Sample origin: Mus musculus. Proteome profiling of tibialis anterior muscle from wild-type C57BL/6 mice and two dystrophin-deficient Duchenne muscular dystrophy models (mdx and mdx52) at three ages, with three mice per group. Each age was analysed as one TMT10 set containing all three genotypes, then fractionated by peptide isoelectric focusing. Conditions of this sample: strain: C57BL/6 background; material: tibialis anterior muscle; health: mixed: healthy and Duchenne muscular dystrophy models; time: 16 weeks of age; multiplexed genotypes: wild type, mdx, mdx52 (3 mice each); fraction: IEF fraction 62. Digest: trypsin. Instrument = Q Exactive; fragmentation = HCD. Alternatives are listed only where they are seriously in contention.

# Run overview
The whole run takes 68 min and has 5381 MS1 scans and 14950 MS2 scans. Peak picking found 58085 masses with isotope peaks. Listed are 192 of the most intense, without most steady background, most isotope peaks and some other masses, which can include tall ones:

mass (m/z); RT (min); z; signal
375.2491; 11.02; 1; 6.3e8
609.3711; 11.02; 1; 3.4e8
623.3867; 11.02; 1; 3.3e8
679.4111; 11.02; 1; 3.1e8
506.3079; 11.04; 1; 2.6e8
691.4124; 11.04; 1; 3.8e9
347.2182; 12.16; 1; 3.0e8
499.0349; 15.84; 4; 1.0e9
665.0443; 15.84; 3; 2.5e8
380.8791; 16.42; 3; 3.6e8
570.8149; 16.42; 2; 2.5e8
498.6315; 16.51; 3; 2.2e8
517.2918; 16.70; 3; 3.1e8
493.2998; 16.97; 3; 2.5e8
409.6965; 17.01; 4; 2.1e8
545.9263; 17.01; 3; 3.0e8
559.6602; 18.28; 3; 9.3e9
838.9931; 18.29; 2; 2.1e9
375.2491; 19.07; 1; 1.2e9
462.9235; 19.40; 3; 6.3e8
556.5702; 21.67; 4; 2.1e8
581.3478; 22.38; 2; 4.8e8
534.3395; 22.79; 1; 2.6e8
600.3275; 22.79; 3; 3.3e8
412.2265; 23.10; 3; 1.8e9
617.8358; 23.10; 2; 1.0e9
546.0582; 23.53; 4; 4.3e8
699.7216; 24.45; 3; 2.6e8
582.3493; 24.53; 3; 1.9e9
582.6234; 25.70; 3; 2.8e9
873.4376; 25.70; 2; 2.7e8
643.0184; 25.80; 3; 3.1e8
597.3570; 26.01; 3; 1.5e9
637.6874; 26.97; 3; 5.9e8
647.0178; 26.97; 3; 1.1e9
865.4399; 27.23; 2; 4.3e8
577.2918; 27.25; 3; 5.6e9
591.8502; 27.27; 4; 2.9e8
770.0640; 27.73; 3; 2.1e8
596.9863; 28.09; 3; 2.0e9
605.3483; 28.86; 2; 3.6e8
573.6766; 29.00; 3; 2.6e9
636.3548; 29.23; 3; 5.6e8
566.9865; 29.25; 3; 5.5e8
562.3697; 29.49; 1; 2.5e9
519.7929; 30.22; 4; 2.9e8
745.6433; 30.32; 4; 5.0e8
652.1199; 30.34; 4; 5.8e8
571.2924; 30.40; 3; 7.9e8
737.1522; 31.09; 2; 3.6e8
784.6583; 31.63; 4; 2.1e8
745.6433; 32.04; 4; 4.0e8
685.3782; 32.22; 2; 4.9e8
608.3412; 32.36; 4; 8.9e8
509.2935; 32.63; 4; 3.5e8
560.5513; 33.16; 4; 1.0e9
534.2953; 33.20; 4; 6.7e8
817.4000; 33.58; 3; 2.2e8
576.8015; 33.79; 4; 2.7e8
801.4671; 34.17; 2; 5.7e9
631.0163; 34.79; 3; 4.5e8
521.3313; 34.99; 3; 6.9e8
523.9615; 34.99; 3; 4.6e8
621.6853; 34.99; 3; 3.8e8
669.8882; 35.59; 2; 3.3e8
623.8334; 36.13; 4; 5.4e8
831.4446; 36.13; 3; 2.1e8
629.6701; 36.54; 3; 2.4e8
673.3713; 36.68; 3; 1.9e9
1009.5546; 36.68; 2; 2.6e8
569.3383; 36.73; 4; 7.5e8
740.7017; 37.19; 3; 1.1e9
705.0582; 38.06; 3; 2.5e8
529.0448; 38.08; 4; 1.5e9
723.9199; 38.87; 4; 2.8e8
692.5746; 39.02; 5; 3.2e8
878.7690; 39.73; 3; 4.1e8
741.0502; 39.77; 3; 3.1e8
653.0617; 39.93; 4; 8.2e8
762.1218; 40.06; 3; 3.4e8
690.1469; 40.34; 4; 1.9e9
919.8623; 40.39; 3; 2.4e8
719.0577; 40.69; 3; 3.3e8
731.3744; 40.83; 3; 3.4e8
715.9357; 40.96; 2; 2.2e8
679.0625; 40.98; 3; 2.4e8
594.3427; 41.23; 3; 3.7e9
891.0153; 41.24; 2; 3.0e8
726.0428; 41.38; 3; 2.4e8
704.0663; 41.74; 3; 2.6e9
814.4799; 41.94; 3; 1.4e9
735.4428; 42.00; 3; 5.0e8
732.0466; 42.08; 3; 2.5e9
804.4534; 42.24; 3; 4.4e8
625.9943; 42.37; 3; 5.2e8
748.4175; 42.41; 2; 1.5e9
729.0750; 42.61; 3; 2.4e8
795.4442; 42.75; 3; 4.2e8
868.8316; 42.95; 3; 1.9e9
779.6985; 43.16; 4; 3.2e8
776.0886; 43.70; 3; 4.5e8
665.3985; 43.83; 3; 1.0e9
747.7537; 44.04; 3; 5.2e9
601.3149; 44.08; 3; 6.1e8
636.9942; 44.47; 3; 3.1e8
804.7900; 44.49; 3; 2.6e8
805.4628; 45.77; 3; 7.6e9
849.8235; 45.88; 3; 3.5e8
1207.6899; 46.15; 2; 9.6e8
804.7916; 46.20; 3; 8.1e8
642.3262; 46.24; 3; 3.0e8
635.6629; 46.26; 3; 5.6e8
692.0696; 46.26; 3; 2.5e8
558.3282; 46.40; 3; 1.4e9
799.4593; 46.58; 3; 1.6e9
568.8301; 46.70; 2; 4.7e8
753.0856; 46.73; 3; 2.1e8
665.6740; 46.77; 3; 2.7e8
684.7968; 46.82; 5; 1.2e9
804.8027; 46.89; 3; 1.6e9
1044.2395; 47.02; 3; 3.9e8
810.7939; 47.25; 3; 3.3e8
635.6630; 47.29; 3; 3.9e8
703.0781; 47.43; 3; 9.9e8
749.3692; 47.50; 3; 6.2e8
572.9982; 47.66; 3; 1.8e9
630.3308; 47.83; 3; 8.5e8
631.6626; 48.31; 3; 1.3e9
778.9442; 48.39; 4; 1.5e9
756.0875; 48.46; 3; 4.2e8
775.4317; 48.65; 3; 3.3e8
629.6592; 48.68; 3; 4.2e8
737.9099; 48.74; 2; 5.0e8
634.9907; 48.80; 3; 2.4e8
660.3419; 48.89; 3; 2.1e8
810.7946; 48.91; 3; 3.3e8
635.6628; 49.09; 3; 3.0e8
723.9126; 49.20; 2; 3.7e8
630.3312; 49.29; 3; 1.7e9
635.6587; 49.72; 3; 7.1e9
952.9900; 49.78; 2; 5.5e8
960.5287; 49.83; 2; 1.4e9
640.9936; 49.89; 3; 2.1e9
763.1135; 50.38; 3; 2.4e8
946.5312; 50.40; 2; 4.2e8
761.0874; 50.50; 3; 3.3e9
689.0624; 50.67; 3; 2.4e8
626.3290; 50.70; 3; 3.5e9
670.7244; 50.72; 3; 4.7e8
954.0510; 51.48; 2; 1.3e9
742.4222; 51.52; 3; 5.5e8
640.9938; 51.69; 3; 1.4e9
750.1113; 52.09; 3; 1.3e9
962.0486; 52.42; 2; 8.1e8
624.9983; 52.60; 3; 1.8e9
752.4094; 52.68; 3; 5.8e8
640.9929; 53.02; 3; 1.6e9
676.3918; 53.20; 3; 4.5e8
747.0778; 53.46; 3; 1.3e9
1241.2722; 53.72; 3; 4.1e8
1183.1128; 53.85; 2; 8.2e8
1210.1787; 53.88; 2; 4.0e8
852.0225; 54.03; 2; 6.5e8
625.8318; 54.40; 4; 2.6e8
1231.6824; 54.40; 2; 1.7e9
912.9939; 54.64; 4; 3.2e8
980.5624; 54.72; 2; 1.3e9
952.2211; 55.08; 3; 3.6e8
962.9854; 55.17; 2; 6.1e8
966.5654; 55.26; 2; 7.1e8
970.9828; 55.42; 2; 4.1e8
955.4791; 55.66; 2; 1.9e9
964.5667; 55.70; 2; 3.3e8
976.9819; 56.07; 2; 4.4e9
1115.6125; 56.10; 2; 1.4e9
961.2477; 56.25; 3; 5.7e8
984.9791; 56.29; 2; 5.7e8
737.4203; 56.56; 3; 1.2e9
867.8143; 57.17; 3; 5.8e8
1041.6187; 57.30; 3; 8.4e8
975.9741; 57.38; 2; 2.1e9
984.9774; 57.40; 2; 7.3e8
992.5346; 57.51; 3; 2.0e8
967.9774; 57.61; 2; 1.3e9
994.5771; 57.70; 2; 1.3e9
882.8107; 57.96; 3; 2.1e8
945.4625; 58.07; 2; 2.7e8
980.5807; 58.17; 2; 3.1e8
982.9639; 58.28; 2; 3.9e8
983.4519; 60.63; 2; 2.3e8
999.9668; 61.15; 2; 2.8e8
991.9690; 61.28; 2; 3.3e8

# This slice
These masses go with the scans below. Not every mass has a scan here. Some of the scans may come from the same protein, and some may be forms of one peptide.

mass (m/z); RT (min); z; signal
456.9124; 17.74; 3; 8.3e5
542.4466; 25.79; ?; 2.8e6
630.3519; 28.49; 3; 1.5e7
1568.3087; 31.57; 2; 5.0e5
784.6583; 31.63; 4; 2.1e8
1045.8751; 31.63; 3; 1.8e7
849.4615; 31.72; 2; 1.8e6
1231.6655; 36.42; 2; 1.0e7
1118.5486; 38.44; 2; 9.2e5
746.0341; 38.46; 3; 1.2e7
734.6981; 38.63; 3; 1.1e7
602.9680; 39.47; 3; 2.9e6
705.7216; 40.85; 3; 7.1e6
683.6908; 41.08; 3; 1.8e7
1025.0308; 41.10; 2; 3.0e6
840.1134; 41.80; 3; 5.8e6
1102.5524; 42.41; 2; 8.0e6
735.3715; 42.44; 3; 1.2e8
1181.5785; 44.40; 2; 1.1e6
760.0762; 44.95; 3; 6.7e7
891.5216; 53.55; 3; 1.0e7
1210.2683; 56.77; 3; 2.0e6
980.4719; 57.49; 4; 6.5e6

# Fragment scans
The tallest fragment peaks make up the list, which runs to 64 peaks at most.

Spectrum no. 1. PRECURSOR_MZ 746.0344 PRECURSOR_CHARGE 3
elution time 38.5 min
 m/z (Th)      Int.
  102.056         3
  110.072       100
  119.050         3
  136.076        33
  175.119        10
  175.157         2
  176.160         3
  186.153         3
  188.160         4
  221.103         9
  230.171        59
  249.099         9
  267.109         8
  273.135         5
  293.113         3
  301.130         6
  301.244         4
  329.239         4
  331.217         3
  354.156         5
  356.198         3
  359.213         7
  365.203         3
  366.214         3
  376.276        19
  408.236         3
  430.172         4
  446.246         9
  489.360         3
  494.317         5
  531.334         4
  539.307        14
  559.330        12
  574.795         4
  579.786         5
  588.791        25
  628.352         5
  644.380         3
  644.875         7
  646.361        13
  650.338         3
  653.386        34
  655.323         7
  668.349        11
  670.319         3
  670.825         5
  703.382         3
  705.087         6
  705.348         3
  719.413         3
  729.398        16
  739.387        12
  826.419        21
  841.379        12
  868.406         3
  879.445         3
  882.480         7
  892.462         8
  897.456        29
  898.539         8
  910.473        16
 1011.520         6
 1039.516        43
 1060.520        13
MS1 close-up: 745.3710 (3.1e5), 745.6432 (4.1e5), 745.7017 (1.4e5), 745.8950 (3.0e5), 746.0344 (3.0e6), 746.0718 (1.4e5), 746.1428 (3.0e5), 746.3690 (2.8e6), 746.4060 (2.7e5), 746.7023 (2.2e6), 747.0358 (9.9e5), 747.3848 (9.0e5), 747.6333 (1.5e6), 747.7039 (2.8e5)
What each peak is: imm H 110.07, cleaved tag 230.17, b7+ 1039.52, imm Y 136.08, y6+ 897.46, b8++ 588.79, y5+ 826.42, y1+ 376.28, b5-H2O+ 729.40, b6+ 910.47, y2+ 539.31, y7+ 1060.52, b4+ 646.36, y4+ 739.39, b3+ 559.33, y3+ 668.35, b2+ 446.25, int. EH-H2O 249.10, b6-H2O+ 892.46, int. EH 267.11, a6+ 882.48, b1+ 359.21, int. HY 301.13, a7+ 1011.52, int. HY-CO 273.14, b4-H2O+ 628.35, b8-H2O++ 579.79, b9++ isotope 670.83, a3+ 531.33, int. YEH 430.17, b9++ 670.32, a1+ 331.22, imm E 102.06, int. YE 293.11, y6-H2O+ 879.45, y3-H2O+ 650.34
Candidate: (tmt)-ESLSTYEHYASAEM(diox)K(tmt)
P(correct): 0.90

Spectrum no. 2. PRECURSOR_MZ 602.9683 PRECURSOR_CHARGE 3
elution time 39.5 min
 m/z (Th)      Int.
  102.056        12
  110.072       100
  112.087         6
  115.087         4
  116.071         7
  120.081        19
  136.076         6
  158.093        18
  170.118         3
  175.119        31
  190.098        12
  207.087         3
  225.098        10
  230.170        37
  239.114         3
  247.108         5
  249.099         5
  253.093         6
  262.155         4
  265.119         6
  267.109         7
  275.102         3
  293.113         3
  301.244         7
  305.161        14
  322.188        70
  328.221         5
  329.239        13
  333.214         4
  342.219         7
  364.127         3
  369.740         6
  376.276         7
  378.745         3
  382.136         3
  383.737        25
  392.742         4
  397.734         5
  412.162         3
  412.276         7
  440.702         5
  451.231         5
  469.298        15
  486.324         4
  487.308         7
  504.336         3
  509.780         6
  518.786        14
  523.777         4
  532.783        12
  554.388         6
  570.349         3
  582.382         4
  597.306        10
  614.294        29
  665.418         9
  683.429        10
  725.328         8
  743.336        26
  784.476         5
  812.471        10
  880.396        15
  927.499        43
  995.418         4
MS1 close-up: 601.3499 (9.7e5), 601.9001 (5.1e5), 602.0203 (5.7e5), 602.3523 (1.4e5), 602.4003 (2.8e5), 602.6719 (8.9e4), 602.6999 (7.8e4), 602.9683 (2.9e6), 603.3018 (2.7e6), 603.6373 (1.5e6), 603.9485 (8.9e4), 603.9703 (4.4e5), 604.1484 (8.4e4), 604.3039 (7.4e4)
What each peak is: imm H 110.07, y2+ 322.19, b7+ 927.50, cleaved tag 230.17, y1+ 175.12, y4+ 614.29, y5+ 743.34, imm F 120.08, y1-NH3+ 158.09, b3+ 469.30, y6+ 880.40, y2-NH3+ 305.16, b1+ 329.24, b8++ 532.78, imm E 102.06, b5+ 683.43, b6+ 812.47, b9++ 597.31, int. DH-CO 225.10, b5-H2O+ 665.42, y5-H2O+ 725.33, int. HE 267.11, a1+ 301.24, b2+ 412.28, int. EY-CO 265.12, int. DH 253.09, imm R-NH3 112.09, a4+ 554.39, imm Y 136.08, int. HE-H2O 249.10, a6+ 784.48, y6++ 440.70, y3+ 451.23, b4+ 582.38, y7+ 995.42, b8-H2O++ 523.78, int. HE-CO 239.11, int. EY-H2O 275.10, int. EDH 382.14, int. EY 293.11, int. EDH-H2O 364.13
Candidate: (tmt)-VT(-h2o)GLTEDHEYEFR
P(correct): 0.85

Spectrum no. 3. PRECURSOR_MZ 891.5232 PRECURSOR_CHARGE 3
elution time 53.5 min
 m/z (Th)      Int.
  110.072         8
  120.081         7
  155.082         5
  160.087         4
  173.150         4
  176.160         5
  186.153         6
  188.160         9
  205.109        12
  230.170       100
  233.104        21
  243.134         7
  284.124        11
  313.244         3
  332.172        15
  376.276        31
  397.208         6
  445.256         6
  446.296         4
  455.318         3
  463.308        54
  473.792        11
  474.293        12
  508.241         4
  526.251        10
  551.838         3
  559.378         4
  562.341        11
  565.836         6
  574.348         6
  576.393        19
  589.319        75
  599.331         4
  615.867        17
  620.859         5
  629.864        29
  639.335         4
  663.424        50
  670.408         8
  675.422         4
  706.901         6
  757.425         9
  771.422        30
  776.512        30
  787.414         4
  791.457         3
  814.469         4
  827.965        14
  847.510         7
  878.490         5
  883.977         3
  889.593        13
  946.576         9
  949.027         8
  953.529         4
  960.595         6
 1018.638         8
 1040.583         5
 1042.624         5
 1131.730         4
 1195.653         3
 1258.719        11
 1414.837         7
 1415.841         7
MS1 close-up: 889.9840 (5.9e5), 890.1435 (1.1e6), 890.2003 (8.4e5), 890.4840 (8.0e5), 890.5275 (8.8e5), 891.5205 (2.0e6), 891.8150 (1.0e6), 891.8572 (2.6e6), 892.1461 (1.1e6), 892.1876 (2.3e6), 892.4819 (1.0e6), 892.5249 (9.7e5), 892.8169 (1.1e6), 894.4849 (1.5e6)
What each peak is: cleaved tag 230.17, b3+ 589.32, y2+ 463.31, y4+ 663.42, y1+ 376.28, b10++ 771.42, y5+ 776.51, b7++ 629.86, y3+ 576.39, b11++ 827.97, y6+ 889.59, b2+ 474.29, b7+ 1258.72, int. PGE 284.12, b4++ 473.79, int. PGELE 526.25, b4+ 946.58, y7+ 1018.64, b13++ 949.03, int. K(tmt)PSQ 670.41, y11+ isotope 1415.84, imm F 120.08, int. EL 243.13, y11+ 1414.84, int. PGEL 397.21, b9++ 706.90, b6++ 565.84, b7-H2O++ 620.86, y15++ 1042.62, int. PG 155.08, b15-NH3++ 1040.58, a2+ 446.30, y8+ 1131.73, int. PGELEI 639.34, int. K(tmt)P 455.32, b12-NH3++ 883.98
Candidate: (tmt)-PFDK(tmt)PSQPGELEILSISK(tmt)
P(correct): 0.99

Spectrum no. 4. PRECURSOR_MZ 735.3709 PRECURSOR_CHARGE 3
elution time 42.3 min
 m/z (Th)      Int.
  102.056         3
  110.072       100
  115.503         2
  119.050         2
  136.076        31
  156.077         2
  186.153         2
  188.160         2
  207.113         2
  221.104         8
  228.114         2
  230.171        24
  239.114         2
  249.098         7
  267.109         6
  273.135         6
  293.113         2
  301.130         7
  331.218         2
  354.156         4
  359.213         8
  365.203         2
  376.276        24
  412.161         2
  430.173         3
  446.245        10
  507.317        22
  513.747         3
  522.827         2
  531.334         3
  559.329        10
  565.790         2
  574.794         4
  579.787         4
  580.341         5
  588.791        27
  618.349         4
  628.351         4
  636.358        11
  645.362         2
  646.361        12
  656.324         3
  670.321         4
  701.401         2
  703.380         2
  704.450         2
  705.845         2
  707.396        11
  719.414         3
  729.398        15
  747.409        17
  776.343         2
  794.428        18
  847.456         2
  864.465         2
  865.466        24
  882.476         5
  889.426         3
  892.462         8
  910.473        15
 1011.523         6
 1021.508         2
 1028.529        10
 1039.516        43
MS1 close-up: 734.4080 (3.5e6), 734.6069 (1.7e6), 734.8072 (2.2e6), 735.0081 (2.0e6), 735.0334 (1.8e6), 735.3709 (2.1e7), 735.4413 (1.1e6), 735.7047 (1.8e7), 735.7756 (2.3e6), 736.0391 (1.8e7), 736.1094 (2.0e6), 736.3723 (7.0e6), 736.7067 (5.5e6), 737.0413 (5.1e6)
Against scan 1, the neutral mass is about 31.99 Da lighter. Shared peaks include that scan's b2+, b3+, b4+, b6+, b7+, b8++, b9++ and y1+. Shifted by that mass: scan 1's y2+ to 507.32, y3+ to 636.36, y4+ to 707.40, y5+ to 794.43, y6+ to 865.47.
What each peak is: imm H 110.07, b7+ 1039.52, imm Y 136.08, b8++ 588.79, cleaved tag 230.17, y6+ 865.47, y1+ 376.28, y2+ 507.32, y5+ 794.43, b5+ 747.41, b5-H2O+ 729.40, b6+ 910.47, b4+ 646.36, y4+ 707.40, y3+ 636.36, b3+ 559.33, b2+ 446.25, y7+ 1028.53, b6-H2O+ 892.46, b1+ 359.21, int. EH-H2O 249.10, int. HY 301.13, int. HY-CO 273.14, int. EH 267.11, a7+ 1011.52, a6+ 882.48, b9++ 670.32, b8-H2O++ 579.79, b4-H2O+ 628.35, y3-H2O+ 618.35, a5+ 719.41, a3+ 531.33, int. YEH 430.17, imm E 102.06, a1+ 331.22, y6-H2O+ 847.46, b10++ 705.85, b7-H2O+ 1021.51, int. YE 293.11, int. YEH-H2O 412.16, int. EH-CO 239.11
Candidate: (tmt)-ESLSTYEHYASAEMK(tmt)
P(correct): 0.99

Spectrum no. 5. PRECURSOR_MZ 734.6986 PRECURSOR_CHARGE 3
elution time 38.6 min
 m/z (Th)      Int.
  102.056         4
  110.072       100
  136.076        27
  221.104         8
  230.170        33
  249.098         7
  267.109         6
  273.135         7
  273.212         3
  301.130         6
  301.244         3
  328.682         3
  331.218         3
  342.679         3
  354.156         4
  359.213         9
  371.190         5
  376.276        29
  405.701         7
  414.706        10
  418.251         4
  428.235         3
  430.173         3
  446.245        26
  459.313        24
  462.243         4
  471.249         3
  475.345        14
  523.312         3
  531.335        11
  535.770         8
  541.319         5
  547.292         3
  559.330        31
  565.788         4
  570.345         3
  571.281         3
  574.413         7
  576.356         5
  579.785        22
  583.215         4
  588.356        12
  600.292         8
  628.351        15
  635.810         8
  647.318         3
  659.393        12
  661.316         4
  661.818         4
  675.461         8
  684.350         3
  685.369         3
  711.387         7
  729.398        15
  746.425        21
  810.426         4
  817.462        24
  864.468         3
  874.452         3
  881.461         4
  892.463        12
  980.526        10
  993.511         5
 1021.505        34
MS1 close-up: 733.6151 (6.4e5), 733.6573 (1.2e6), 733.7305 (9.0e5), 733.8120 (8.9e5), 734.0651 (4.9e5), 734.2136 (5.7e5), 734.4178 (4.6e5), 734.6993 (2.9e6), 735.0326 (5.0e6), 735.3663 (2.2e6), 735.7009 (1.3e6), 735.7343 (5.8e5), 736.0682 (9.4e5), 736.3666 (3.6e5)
Against scan 4, this peptide measures about 2.02 Da lighter. Recurring here: scan 4's b1+, b2+, b3+ and y1+.
What each peak is: imm H 110.07, b7+ 1021.51, cleaved tag 230.17, b3+ 559.33, y1+ 376.28, imm Y 136.08, b2+ 446.25, y6-CH4SO+ 817.46, y2-CH4SO+ 459.31, b8++ 579.79, y5-CH4SO+ 746.43, b5+ 729.40, b4+ 628.35, b6+ 892.46, y3-CH4SO+ 588.36, y4-CH4SO+ 659.39, a3+ 531.34, y7-CH4SO+ 980.53, b1+ 359.21, b5-H2O+ 711.39, int. EH-H2O 249.10, int. HY-CO 273.14, int. HY 301.13, int. EH 267.11, int. SLS(-h2o)T 371.19, a7+ 993.51, b3-H2O+ 541.32, a2+ 418.25, b9++ isotope 661.82, b9++ 661.32, y6+ 881.46, imm E 102.06, y5+ 810.43, a6+ 864.47, a1+ 331.22, b2-H2O+ 428.24, b6-H2O+ 874.45, int. YEH 430.17, y2+ 523.31
Candidate: (tmt)-ESLS(-h2o)TYEHYASAEM(ox)K(tmt)
P(correct): 0.55
Alternative assignments: (tmt)-ESLST(-h2o)YEHYASAEM(ox)K(tmt) (0.30)
Positional isomers that this scan does not fully resolve.

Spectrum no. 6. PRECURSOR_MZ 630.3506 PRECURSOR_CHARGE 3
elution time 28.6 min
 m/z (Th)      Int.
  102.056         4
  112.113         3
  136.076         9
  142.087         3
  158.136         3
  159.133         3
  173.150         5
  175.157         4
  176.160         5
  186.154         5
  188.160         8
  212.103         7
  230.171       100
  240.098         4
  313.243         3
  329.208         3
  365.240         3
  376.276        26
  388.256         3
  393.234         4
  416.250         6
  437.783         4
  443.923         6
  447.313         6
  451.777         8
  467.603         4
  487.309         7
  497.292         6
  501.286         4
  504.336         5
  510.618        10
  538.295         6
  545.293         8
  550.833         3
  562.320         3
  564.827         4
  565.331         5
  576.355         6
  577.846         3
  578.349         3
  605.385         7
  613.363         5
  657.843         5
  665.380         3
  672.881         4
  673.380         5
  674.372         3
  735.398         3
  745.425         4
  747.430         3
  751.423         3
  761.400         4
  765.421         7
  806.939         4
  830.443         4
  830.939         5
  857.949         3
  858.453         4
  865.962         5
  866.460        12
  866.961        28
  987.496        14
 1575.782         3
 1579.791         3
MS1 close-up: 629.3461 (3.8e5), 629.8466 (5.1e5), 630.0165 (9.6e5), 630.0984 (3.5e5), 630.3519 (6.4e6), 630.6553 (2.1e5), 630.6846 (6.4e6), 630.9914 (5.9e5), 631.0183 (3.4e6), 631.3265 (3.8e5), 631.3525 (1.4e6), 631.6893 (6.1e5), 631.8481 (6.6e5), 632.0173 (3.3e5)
What each peak is: cleaved tag 230.17, y1+ 376.28, y8+ 987.50, b3++ 451.78, b2+ 545.29, b1+ 416.25, b5++ isotope 565.33, y9++ isotope 673.38, y6+ 761.40, y9++ 672.88, b5++ 564.83, imm E 102.06, a1+ 388.26, y5+ 674.37
Candidate: (tmt)-WEK(tmt)PESD(-h2o)GGSK(tmt)
P(correct): 0.70
Alternative assignments: (tmt)-WEK(tmt)PESDGGS(-h2o)K(tmt) (0.15)
Positional isomers that this scan does not fully resolve.

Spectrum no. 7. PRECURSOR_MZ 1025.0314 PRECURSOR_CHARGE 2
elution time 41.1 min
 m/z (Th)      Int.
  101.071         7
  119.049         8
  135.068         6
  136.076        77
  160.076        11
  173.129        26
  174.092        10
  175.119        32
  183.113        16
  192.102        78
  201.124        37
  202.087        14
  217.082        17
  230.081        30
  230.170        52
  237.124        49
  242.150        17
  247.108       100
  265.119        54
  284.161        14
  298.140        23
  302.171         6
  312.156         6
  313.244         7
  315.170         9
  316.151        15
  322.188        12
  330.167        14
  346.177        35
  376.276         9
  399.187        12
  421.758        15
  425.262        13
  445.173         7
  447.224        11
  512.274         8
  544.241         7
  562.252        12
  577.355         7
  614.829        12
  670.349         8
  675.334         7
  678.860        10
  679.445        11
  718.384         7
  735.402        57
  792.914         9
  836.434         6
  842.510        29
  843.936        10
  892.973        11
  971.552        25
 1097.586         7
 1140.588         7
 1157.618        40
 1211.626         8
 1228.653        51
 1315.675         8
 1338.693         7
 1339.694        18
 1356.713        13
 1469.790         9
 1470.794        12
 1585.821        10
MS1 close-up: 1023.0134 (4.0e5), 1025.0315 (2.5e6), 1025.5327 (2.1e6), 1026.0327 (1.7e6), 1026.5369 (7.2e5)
What each peak is: b2-H2O+ 247.11, imm Y 136.08, y10++ 735.40, b2+ 265.12, cleaved tag 230.17, y8+ 1228.65, a2+ 237.12, y7+ 1157.62, int. TV 201.12, b3-H2O+ 346.18, y1+ 175.12, y4+ 842.51, int. TV-CO 173.13, y5+ 971.55, int. VTD-H2O 298.14, y9-NH3+ 1339.69, int. TD 217.08, int. LQ 242.15, int. TV-H2O 183.11, int. VTD 316.15, int. TVT-H2O 284.16, int. TDL 330.17, y9+ 1356.71, y10+ isotope 1470.79, y2+ 322.19, b5-H2O+ 562.25, y8++ 614.83, b4-H2O+ 447.22, y3+ 679.45, y13++ 892.97, y9++ 678.86, y10+ 1469.79, y11++ 792.91, y8-NH3+ 1211.63, y9-NH3++ 670.35, b6-H2O+ 675.33, y7-NH3+ 1140.59, y9-H2O+ 1338.69, imm Q 101.07, int. TVT 302.17, int. TDL-H2O 312.16
Candidate: YTVTDLQAGEEYK(tmt)FR
P(correct): 0.99

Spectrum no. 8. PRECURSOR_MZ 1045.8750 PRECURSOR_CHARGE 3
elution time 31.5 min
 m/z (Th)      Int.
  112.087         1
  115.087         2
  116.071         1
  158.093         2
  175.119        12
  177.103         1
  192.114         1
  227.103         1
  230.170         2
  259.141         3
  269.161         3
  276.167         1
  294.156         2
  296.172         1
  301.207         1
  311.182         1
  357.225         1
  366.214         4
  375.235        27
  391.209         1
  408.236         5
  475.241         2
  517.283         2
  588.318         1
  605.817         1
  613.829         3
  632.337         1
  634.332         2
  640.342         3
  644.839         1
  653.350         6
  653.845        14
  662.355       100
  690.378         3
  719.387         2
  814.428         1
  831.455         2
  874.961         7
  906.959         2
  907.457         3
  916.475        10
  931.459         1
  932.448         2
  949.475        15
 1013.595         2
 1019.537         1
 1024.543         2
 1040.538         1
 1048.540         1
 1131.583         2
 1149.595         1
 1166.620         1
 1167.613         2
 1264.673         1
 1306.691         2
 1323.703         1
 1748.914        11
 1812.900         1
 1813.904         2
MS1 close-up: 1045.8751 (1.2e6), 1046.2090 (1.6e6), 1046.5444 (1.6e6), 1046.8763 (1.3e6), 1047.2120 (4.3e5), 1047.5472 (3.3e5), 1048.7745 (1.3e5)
What each peak is: y12++ 662.36, y3+ 375.24, y12-NH3++ 653.85, y1+ 175.12, b15-CH4SO+ 1748.91, y8+ 916.48, y12-H2O++ 653.35, int. PPGR 408.24, y6+ 690.38, y11++ 613.83, y2-NH3+ 259.14, b15++ isotope 907.46, int. PPGRPE 634.33, y1-NH3+ 158.09, cleaved tag 230.17, parent-CH4SO+++ 1024.54, b15++ 906.96, b3+ 517.28, b15+ isotope 1813.90, b6+ 831.46, b6-NH3+ 814.43, imm R-NH3 112.09, b15+ 1812.90, y3-H2O+ 357.23, b1+ 301.21, b4+ 588.32, y2+ 276.17, y12+ 1323.70, int. PE 227.10, int. PGR 311.18
Candidate: (tmt)-ASEASRPIM(ox)AQNPVDPPGRPEVTDVTR
P(correct): 0.90

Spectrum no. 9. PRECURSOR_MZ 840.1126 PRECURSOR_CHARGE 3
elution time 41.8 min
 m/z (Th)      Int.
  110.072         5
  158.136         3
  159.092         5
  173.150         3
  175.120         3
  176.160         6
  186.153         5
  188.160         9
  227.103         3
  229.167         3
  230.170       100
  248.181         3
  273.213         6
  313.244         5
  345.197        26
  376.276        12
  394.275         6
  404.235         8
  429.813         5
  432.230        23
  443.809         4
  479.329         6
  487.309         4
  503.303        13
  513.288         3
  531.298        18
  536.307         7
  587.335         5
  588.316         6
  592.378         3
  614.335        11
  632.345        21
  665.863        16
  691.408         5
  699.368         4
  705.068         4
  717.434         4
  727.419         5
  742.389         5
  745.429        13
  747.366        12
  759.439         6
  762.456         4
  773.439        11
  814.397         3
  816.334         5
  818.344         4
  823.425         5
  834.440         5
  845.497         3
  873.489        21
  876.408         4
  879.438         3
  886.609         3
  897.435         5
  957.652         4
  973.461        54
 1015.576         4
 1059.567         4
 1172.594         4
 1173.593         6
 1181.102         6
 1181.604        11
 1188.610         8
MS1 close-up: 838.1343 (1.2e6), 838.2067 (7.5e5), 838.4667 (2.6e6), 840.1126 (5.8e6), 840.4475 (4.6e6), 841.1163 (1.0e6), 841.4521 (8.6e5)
What each peak is: cleaved tag 230.17, y7+ 973.46, b1+ 345.20, b2+ 432.23, b6+ 873.49, b4+ 632.35, b3+ 531.30, y8++ 665.86, b5+ 745.43, a3+ 503.30, y1+ 376.28, y5+ 747.37, b4-H2O+ 614.34, b9++ 773.44, b8+ 1188.61, a2+ 404.24, b5-H2O+ 727.42, imm W 159.09, y10++ 823.43, parent-NH3+++ 834.44, y4+ 587.34, y6+ 876.41, b7+ 1059.57, a5+ 717.43, int. EK(tmt) 487.31, int. PE 227.10, a6+ 845.50, b3-H2O+ 513.29
Candidate: (tmt)-DSVTLQWEK(tmt)PEC(cam)D(-h2o)GGK(tmt)
P(correct): 0.85

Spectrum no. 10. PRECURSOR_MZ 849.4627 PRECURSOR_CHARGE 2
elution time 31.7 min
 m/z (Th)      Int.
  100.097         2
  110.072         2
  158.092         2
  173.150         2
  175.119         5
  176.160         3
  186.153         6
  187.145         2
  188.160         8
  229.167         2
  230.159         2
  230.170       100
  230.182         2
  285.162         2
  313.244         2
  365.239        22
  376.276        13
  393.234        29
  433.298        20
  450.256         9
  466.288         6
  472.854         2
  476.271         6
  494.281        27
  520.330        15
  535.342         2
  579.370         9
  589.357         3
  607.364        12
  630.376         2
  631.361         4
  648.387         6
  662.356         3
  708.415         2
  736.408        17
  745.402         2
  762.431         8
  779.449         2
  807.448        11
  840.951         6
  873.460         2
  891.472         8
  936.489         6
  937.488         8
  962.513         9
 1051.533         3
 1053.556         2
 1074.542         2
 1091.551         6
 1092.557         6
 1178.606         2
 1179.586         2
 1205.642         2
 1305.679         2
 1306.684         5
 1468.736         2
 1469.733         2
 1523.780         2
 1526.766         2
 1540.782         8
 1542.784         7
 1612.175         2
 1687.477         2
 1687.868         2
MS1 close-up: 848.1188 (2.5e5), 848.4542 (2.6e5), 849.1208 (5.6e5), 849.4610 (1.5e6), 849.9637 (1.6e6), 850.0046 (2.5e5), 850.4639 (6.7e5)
What each peak is: cleaved tag 230.17, b1+ 393.23, b2+ 494.28, a1+ 365.24, y2+ 433.30, b4+ 736.41, y3+ 520.33, y1+ 376.28, b3+ 607.36, b5+ 807.45, y7+ 962.51, a3+ 579.37, y5+ 762.43, y6+ 891.47, y8+ isotope 1092.56, b6+ 936.49, a2+ 466.29, y4+ 648.39, y8+ 1091.55, parent-NH3++ 840.95, b2-H2O+ 476.27, y4-NH3+ 631.36, b3-H2O+ 589.36, a4+ 708.42, y6-H2O+ 873.46, y10+ 1305.68, y4-H2O+ 630.38, a5+ 779.45, y5-NH3+ 745.40
Candidate: (tmt)-YTIEAENQSGK(tmt)
P(correct): 0.99

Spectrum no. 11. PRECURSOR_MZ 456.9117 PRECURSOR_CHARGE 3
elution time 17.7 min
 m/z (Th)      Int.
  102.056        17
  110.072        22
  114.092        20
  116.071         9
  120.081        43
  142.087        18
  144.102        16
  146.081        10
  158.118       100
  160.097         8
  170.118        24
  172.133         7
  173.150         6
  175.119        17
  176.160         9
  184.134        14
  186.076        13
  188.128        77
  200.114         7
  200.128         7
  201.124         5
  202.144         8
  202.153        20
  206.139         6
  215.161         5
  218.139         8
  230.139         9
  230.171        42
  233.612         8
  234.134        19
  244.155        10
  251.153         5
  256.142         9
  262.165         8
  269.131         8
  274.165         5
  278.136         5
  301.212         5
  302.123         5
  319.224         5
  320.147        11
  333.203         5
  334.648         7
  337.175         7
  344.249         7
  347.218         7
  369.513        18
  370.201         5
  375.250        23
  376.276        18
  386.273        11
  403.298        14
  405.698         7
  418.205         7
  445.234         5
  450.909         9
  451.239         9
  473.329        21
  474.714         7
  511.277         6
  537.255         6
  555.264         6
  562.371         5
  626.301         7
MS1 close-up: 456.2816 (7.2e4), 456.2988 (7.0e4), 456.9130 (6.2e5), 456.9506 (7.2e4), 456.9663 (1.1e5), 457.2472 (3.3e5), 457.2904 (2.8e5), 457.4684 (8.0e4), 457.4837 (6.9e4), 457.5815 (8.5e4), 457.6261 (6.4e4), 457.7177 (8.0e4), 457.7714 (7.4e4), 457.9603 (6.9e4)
What each peak is: cleaved tag 230.17, y2+ 473.33, y1+ 376.28, imm E 102.06, b1+ 386.27, parent-NH3+++ 451.24, parent-H2O+++ 450.91, b3++ 334.65, b2++ 251.15
Candidate: (tmt)-RDEEVPK(tmt) + a calcium ion in place of two protons (+37.947 Da) (site open)
P(correct): 0.40

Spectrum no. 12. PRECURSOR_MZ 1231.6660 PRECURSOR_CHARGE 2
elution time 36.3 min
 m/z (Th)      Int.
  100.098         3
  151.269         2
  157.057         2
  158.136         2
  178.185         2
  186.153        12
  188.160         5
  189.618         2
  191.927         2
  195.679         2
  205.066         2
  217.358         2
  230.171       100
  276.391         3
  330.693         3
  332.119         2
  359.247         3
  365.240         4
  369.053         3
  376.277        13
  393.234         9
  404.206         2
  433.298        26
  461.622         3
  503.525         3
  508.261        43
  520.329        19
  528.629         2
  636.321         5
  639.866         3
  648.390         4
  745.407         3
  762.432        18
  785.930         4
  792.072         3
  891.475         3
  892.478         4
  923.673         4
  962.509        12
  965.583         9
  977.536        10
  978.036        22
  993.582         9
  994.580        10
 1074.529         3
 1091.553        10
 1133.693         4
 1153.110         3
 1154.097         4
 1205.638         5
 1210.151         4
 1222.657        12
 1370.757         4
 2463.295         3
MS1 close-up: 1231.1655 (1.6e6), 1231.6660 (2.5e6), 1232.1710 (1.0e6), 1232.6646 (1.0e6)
What each peak is: cleaved tag 230.17, b2+ 508.26, y2+ 433.30, y14++ isotope 978.04, y3+ 520.33, y5+ 762.43, y1+ 376.28, parent-NH3++ 1222.66, y7+ 962.51, y8+ 1091.55, y14++ 977.54, b5+ isotope 994.58, a5+ 965.58, b5+ 993.58, b1+ 393.23, b4+ 636.32, y6+ isotope 892.48, a1+ 365.24, y4+ 648.39, b10++ 785.93, y8-NH3+ 1074.53, y5-NH3+ 745.41, y6+ 891.48, y1-NH3+ 359.25
Candidate: (tmt)-YDAGK(tmt)YTIEAENQSGK(tmt) via the M+1 peak
P(correct): 0.99

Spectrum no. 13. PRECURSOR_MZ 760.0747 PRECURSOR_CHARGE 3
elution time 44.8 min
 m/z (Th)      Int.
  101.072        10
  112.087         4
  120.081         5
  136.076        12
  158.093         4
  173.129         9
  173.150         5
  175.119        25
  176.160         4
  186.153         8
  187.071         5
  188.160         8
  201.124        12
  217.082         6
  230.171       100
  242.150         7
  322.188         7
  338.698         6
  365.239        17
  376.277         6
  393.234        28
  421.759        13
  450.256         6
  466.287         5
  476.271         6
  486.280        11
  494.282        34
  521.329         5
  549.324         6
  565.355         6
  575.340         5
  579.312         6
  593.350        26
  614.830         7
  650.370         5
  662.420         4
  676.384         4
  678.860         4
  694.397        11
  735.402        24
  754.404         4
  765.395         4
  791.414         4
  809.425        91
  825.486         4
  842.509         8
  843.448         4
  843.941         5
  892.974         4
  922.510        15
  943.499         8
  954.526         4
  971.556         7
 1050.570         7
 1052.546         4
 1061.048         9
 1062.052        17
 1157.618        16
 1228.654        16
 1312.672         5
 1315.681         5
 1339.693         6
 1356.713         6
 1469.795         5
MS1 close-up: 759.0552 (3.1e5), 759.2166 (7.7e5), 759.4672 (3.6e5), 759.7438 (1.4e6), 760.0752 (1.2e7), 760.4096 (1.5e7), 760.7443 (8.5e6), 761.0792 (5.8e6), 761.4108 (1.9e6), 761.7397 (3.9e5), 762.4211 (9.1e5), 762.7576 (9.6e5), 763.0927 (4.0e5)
Compared with scan 7, this peptide measures about 229.15 Da heavier. Shared peaks include scan 7's y7+, y8+, y8++, y9+, y9++, y10+, y10++ and y13++. Moved by the same mass: scan 7's b2+ to 494.28.
What each peak is: cleaved tag 230.17, b5+ 809.43, b2+ 494.28, b1+ 393.23, b3+ 593.35, y1+ 175.12, y10++ 735.40, a1+ 365.24, y8+ 1228.65, y7+ 1157.62, b6+ 922.51, y4++ 421.76, int. TV 201.12, imm Y 136.08, y5++ 486.28, b4+ 694.40, imm Q 101.07, int. TV-CO 173.13, y4+ 842.51, y14++ 943.50, y2+ 322.19, b7+ 1050.57, int. LQ 242.15, y8++ 614.83, y5+ 971.56, y7++ 579.31, int. TD 217.08, y9-NH3+ 1339.69, y9+ 1356.71, a3+ 565.36, b2-H2O+ 476.27, b3-H2O+ 575.34, int. YK(tmt) 521.33, int. EYK(tmt) 650.37, y10+ 1469.80, a2+ 466.29, int. GE 187.07, imm F 120.08, b5-H2O+ 791.41, parent-NH3+++ 754.40, y9++ 678.86, y1-NH3+ 158.09, b14++ 1052.55, y12++ 843.45, y4-NH3+ 825.49, imm R-NH3 112.09, y13++ 892.97, y3-NH3+ 662.42, y5-NH3+ 954.53, b4-H2O+ 676.38
Candidate: (tmt)-YTVTDLQAGEEYK(tmt)FR
P(correct): 0.99

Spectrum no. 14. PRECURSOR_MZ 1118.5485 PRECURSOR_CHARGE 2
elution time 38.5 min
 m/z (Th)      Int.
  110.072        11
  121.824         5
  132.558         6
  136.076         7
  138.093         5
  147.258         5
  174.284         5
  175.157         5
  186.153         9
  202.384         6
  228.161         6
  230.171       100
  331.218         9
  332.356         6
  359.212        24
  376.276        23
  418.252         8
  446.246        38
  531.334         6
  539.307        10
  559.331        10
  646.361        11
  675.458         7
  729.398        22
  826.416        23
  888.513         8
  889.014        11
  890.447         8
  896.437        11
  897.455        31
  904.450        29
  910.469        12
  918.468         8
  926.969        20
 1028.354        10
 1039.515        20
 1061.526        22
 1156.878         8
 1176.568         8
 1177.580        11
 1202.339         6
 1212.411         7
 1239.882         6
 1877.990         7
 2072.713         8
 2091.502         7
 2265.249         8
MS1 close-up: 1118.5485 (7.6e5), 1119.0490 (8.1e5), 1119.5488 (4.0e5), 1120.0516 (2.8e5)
Same neutral mass as scan 1, at another charge and at about the same time. The peaks in common include scan 1's b3+, b4+, b6+, b7+, y1+, y2+, y5+ and y6+.
What each peak is: cleaved tag 230.17, b2+ 446.25, y6+ 897.46, b1+ 359.21, y1+ 376.28, y5+ 826.42, b5-H2O+ 729.40, b7+ 1039.52, b6+ 910.47, b4+ 646.36, b8+ isotope 1177.58, imm H 110.07, y2+ 539.31, b3+ 559.33, a1+ 331.22, a2+ 418.25, b8+ 1176.57, imm Y 136.08, a3+ 531.33
Candidate: (tmt)-ESLSTYEHYASAEM(diox)K(tmt)
P(correct): 0.90

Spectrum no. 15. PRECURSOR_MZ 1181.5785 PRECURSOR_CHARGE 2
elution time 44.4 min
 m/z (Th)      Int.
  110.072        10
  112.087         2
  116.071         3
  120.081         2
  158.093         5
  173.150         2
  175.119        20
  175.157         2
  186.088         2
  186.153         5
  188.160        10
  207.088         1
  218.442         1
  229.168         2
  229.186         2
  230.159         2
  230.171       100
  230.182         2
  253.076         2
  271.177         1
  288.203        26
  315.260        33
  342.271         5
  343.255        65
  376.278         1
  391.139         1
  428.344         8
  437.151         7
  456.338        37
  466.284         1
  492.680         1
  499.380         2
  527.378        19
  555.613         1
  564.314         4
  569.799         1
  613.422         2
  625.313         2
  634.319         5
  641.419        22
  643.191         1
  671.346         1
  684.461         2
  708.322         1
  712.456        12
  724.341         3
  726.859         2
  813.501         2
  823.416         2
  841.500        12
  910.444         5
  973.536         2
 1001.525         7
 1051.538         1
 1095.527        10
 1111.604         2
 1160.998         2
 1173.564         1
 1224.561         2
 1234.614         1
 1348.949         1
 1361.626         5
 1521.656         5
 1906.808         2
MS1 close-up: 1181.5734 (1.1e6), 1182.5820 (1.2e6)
What each peak is: cleaved tag 230.17, b1+ 343.26, b2+ 456.34, a1+ 315.26, y2+ 288.20, b4+ 641.42, y1+ 175.12, b3+ 527.38, b6+ 841.50, b5+ 712.46, y9+ 1095.53, imm H 110.07, a2+ 428.34, b7+ 1001.53, int. C(cam)FE 437.15, b9++ 634.32, y11+ 1361.63, y1-NH3+ 158.09, y12+ 1521.66, y7+ 910.44, y4+ 564.31, y5+ 724.34, a7+ 973.54, a6+ 813.50, imm R-NH3 112.09, y6+ 823.42, imm F 120.08, a4+ 613.42, y16+ 1906.81, b11++ 726.86, y10+ 1224.56, int. AN 186.09, b9-H2O++ 625.31, a5+ 684.46, a3+ 499.38, y2-NH3+ 271.18
Candidate: (tmt)-LLANAEC(cam)HEGQSVC(cam)FEIR
P(correct): 0.99

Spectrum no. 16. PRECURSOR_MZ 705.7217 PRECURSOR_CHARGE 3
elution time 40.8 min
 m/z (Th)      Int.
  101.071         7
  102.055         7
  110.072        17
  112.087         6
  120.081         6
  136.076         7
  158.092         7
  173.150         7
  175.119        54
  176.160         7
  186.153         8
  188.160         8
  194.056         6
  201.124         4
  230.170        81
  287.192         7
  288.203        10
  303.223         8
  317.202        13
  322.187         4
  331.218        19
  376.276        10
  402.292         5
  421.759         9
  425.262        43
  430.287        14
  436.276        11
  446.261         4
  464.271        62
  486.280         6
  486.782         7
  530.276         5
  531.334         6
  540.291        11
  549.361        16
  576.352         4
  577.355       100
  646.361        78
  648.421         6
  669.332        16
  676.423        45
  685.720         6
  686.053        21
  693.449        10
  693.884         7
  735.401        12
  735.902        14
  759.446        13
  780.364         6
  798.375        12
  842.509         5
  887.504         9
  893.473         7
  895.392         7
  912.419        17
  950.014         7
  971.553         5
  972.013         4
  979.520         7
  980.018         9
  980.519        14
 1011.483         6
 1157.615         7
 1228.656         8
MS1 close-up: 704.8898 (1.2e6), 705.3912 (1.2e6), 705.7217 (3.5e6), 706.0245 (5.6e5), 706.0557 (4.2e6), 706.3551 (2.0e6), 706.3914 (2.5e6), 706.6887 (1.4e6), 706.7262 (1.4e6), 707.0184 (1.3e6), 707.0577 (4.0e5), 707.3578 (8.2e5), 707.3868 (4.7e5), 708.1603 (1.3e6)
Relative to scan 7, this peptide measures about 66.10 Da heavier. The peaks in common include scan 7's y1+, y2+, y4+, y5+, y7+, y8+ and y10++. Shifted by that mass: scan 7's b2+ to 331.22 (b1+ here).
What each peak is: cleaved tag 230.17, b4+ 646.36, y1+ 175.12, b1+ 331.22, b2+ 430.29, y10++ isotope 735.90, b5+ 759.45, y10++ 735.40, y4++ 421.76, b6+ 887.50, a1+ 303.22, y8+ 1228.66, imm Q 101.07, y1-NH3+ 158.09, imm E 102.06, y5++ isotope 486.78, y7+ 1157.62, imm Y 136.08, y5++ 486.28, imm F 120.08, b3+ 531.33, imm R-NH3 112.09, a2+ 402.29, y4+ 842.51, y5+ 971.55, y2+ 322.19
Candidate: (tmt)-TVTDLQAGEEYK(tmt)FR
P(correct): 0.99

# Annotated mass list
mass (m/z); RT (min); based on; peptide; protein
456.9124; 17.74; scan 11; (tmt)-RDEEVPK(tmt) with a calcium ion in place of two protons (+37.947 Da); the site is not settled (only a guess); Ttn, if the peptide is right
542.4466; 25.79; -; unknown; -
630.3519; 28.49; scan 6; (tmt)-WEK(tmt)PESD(-h2o)GGSK(tmt) (site uncertain); Ttn
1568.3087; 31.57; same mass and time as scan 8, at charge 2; (tmt)-ASEASRPIM(ox)AQNPVDPPGRPEVTDVTR; Ttn
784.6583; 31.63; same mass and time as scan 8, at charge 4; (tmt)-ASEASRPIM(ox)AQNPVDPPGRPEVTDVTR; Ttn
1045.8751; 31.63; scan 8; (tmt)-ASEASRPIM(ox)AQNPVDPPGRPEVTDVTR; Ttn
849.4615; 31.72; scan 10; (tmt)-YTIEAENQSGK(tmt); Ttn
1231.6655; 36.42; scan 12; (tmt)-YDAGK(tmt)YTIEAENQSGK(tmt) via the M+1 peak; Ttn
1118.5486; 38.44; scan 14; (tmt)-ESLSTYEHYASAEM(diox)K(tmt); Ttn
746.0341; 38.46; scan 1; (tmt)-ESLSTYEHYASAEM(diox)K(tmt); Ttn
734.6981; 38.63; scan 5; (tmt)-ESLS(-h2o)TYEHYASAEM(ox)K(tmt) (site uncertain); Ttn
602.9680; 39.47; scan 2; (tmt)-VT(-h2o)GLTEDHEYEFR; Ttn
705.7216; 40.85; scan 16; (tmt)-TVTDLQAGEEYK(tmt)FR; Ttn
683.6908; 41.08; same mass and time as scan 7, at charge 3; YTVTDLQAGEEYK(tmt)FR; Ttn
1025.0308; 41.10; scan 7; YTVTDLQAGEEYK(tmt)FR; Ttn
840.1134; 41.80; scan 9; (tmt)-DSVTLQWEK(tmt)PEC(cam)D(-h2o)GGK(tmt); Ttn
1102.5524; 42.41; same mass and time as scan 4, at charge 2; (tmt)-ESLSTYEHYASAEMK(tmt); Ttn
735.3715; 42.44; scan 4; (tmt)-ESLSTYEHYASAEMK(tmt); Ttn
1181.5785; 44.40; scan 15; (tmt)-LLANAEC(cam)HEGQSVC(cam)FEIR; Ttn
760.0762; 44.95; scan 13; (tmt)-YTVTDLQAGEEYK(tmt)FR; Ttn
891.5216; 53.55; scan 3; (tmt)-PFDK(tmt)PSQPGELEILSISK(tmt); Ttn
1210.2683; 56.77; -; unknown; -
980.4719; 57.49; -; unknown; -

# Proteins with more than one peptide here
- Scans 1, 2, 3, 4, 5, 6, 7, 8, 9, 10, 12, 13, 14, 15 and 16: 11 peptides of Titin (Ttn, A2ASS6). These scans cover residues 25669-25681, 27105-27115, 30102-30116, 30715-30741, 31299-31314, 32216-32249, 33588-33605 and 34312-34326 of its 35213 residues. Scan 11 may belong here too.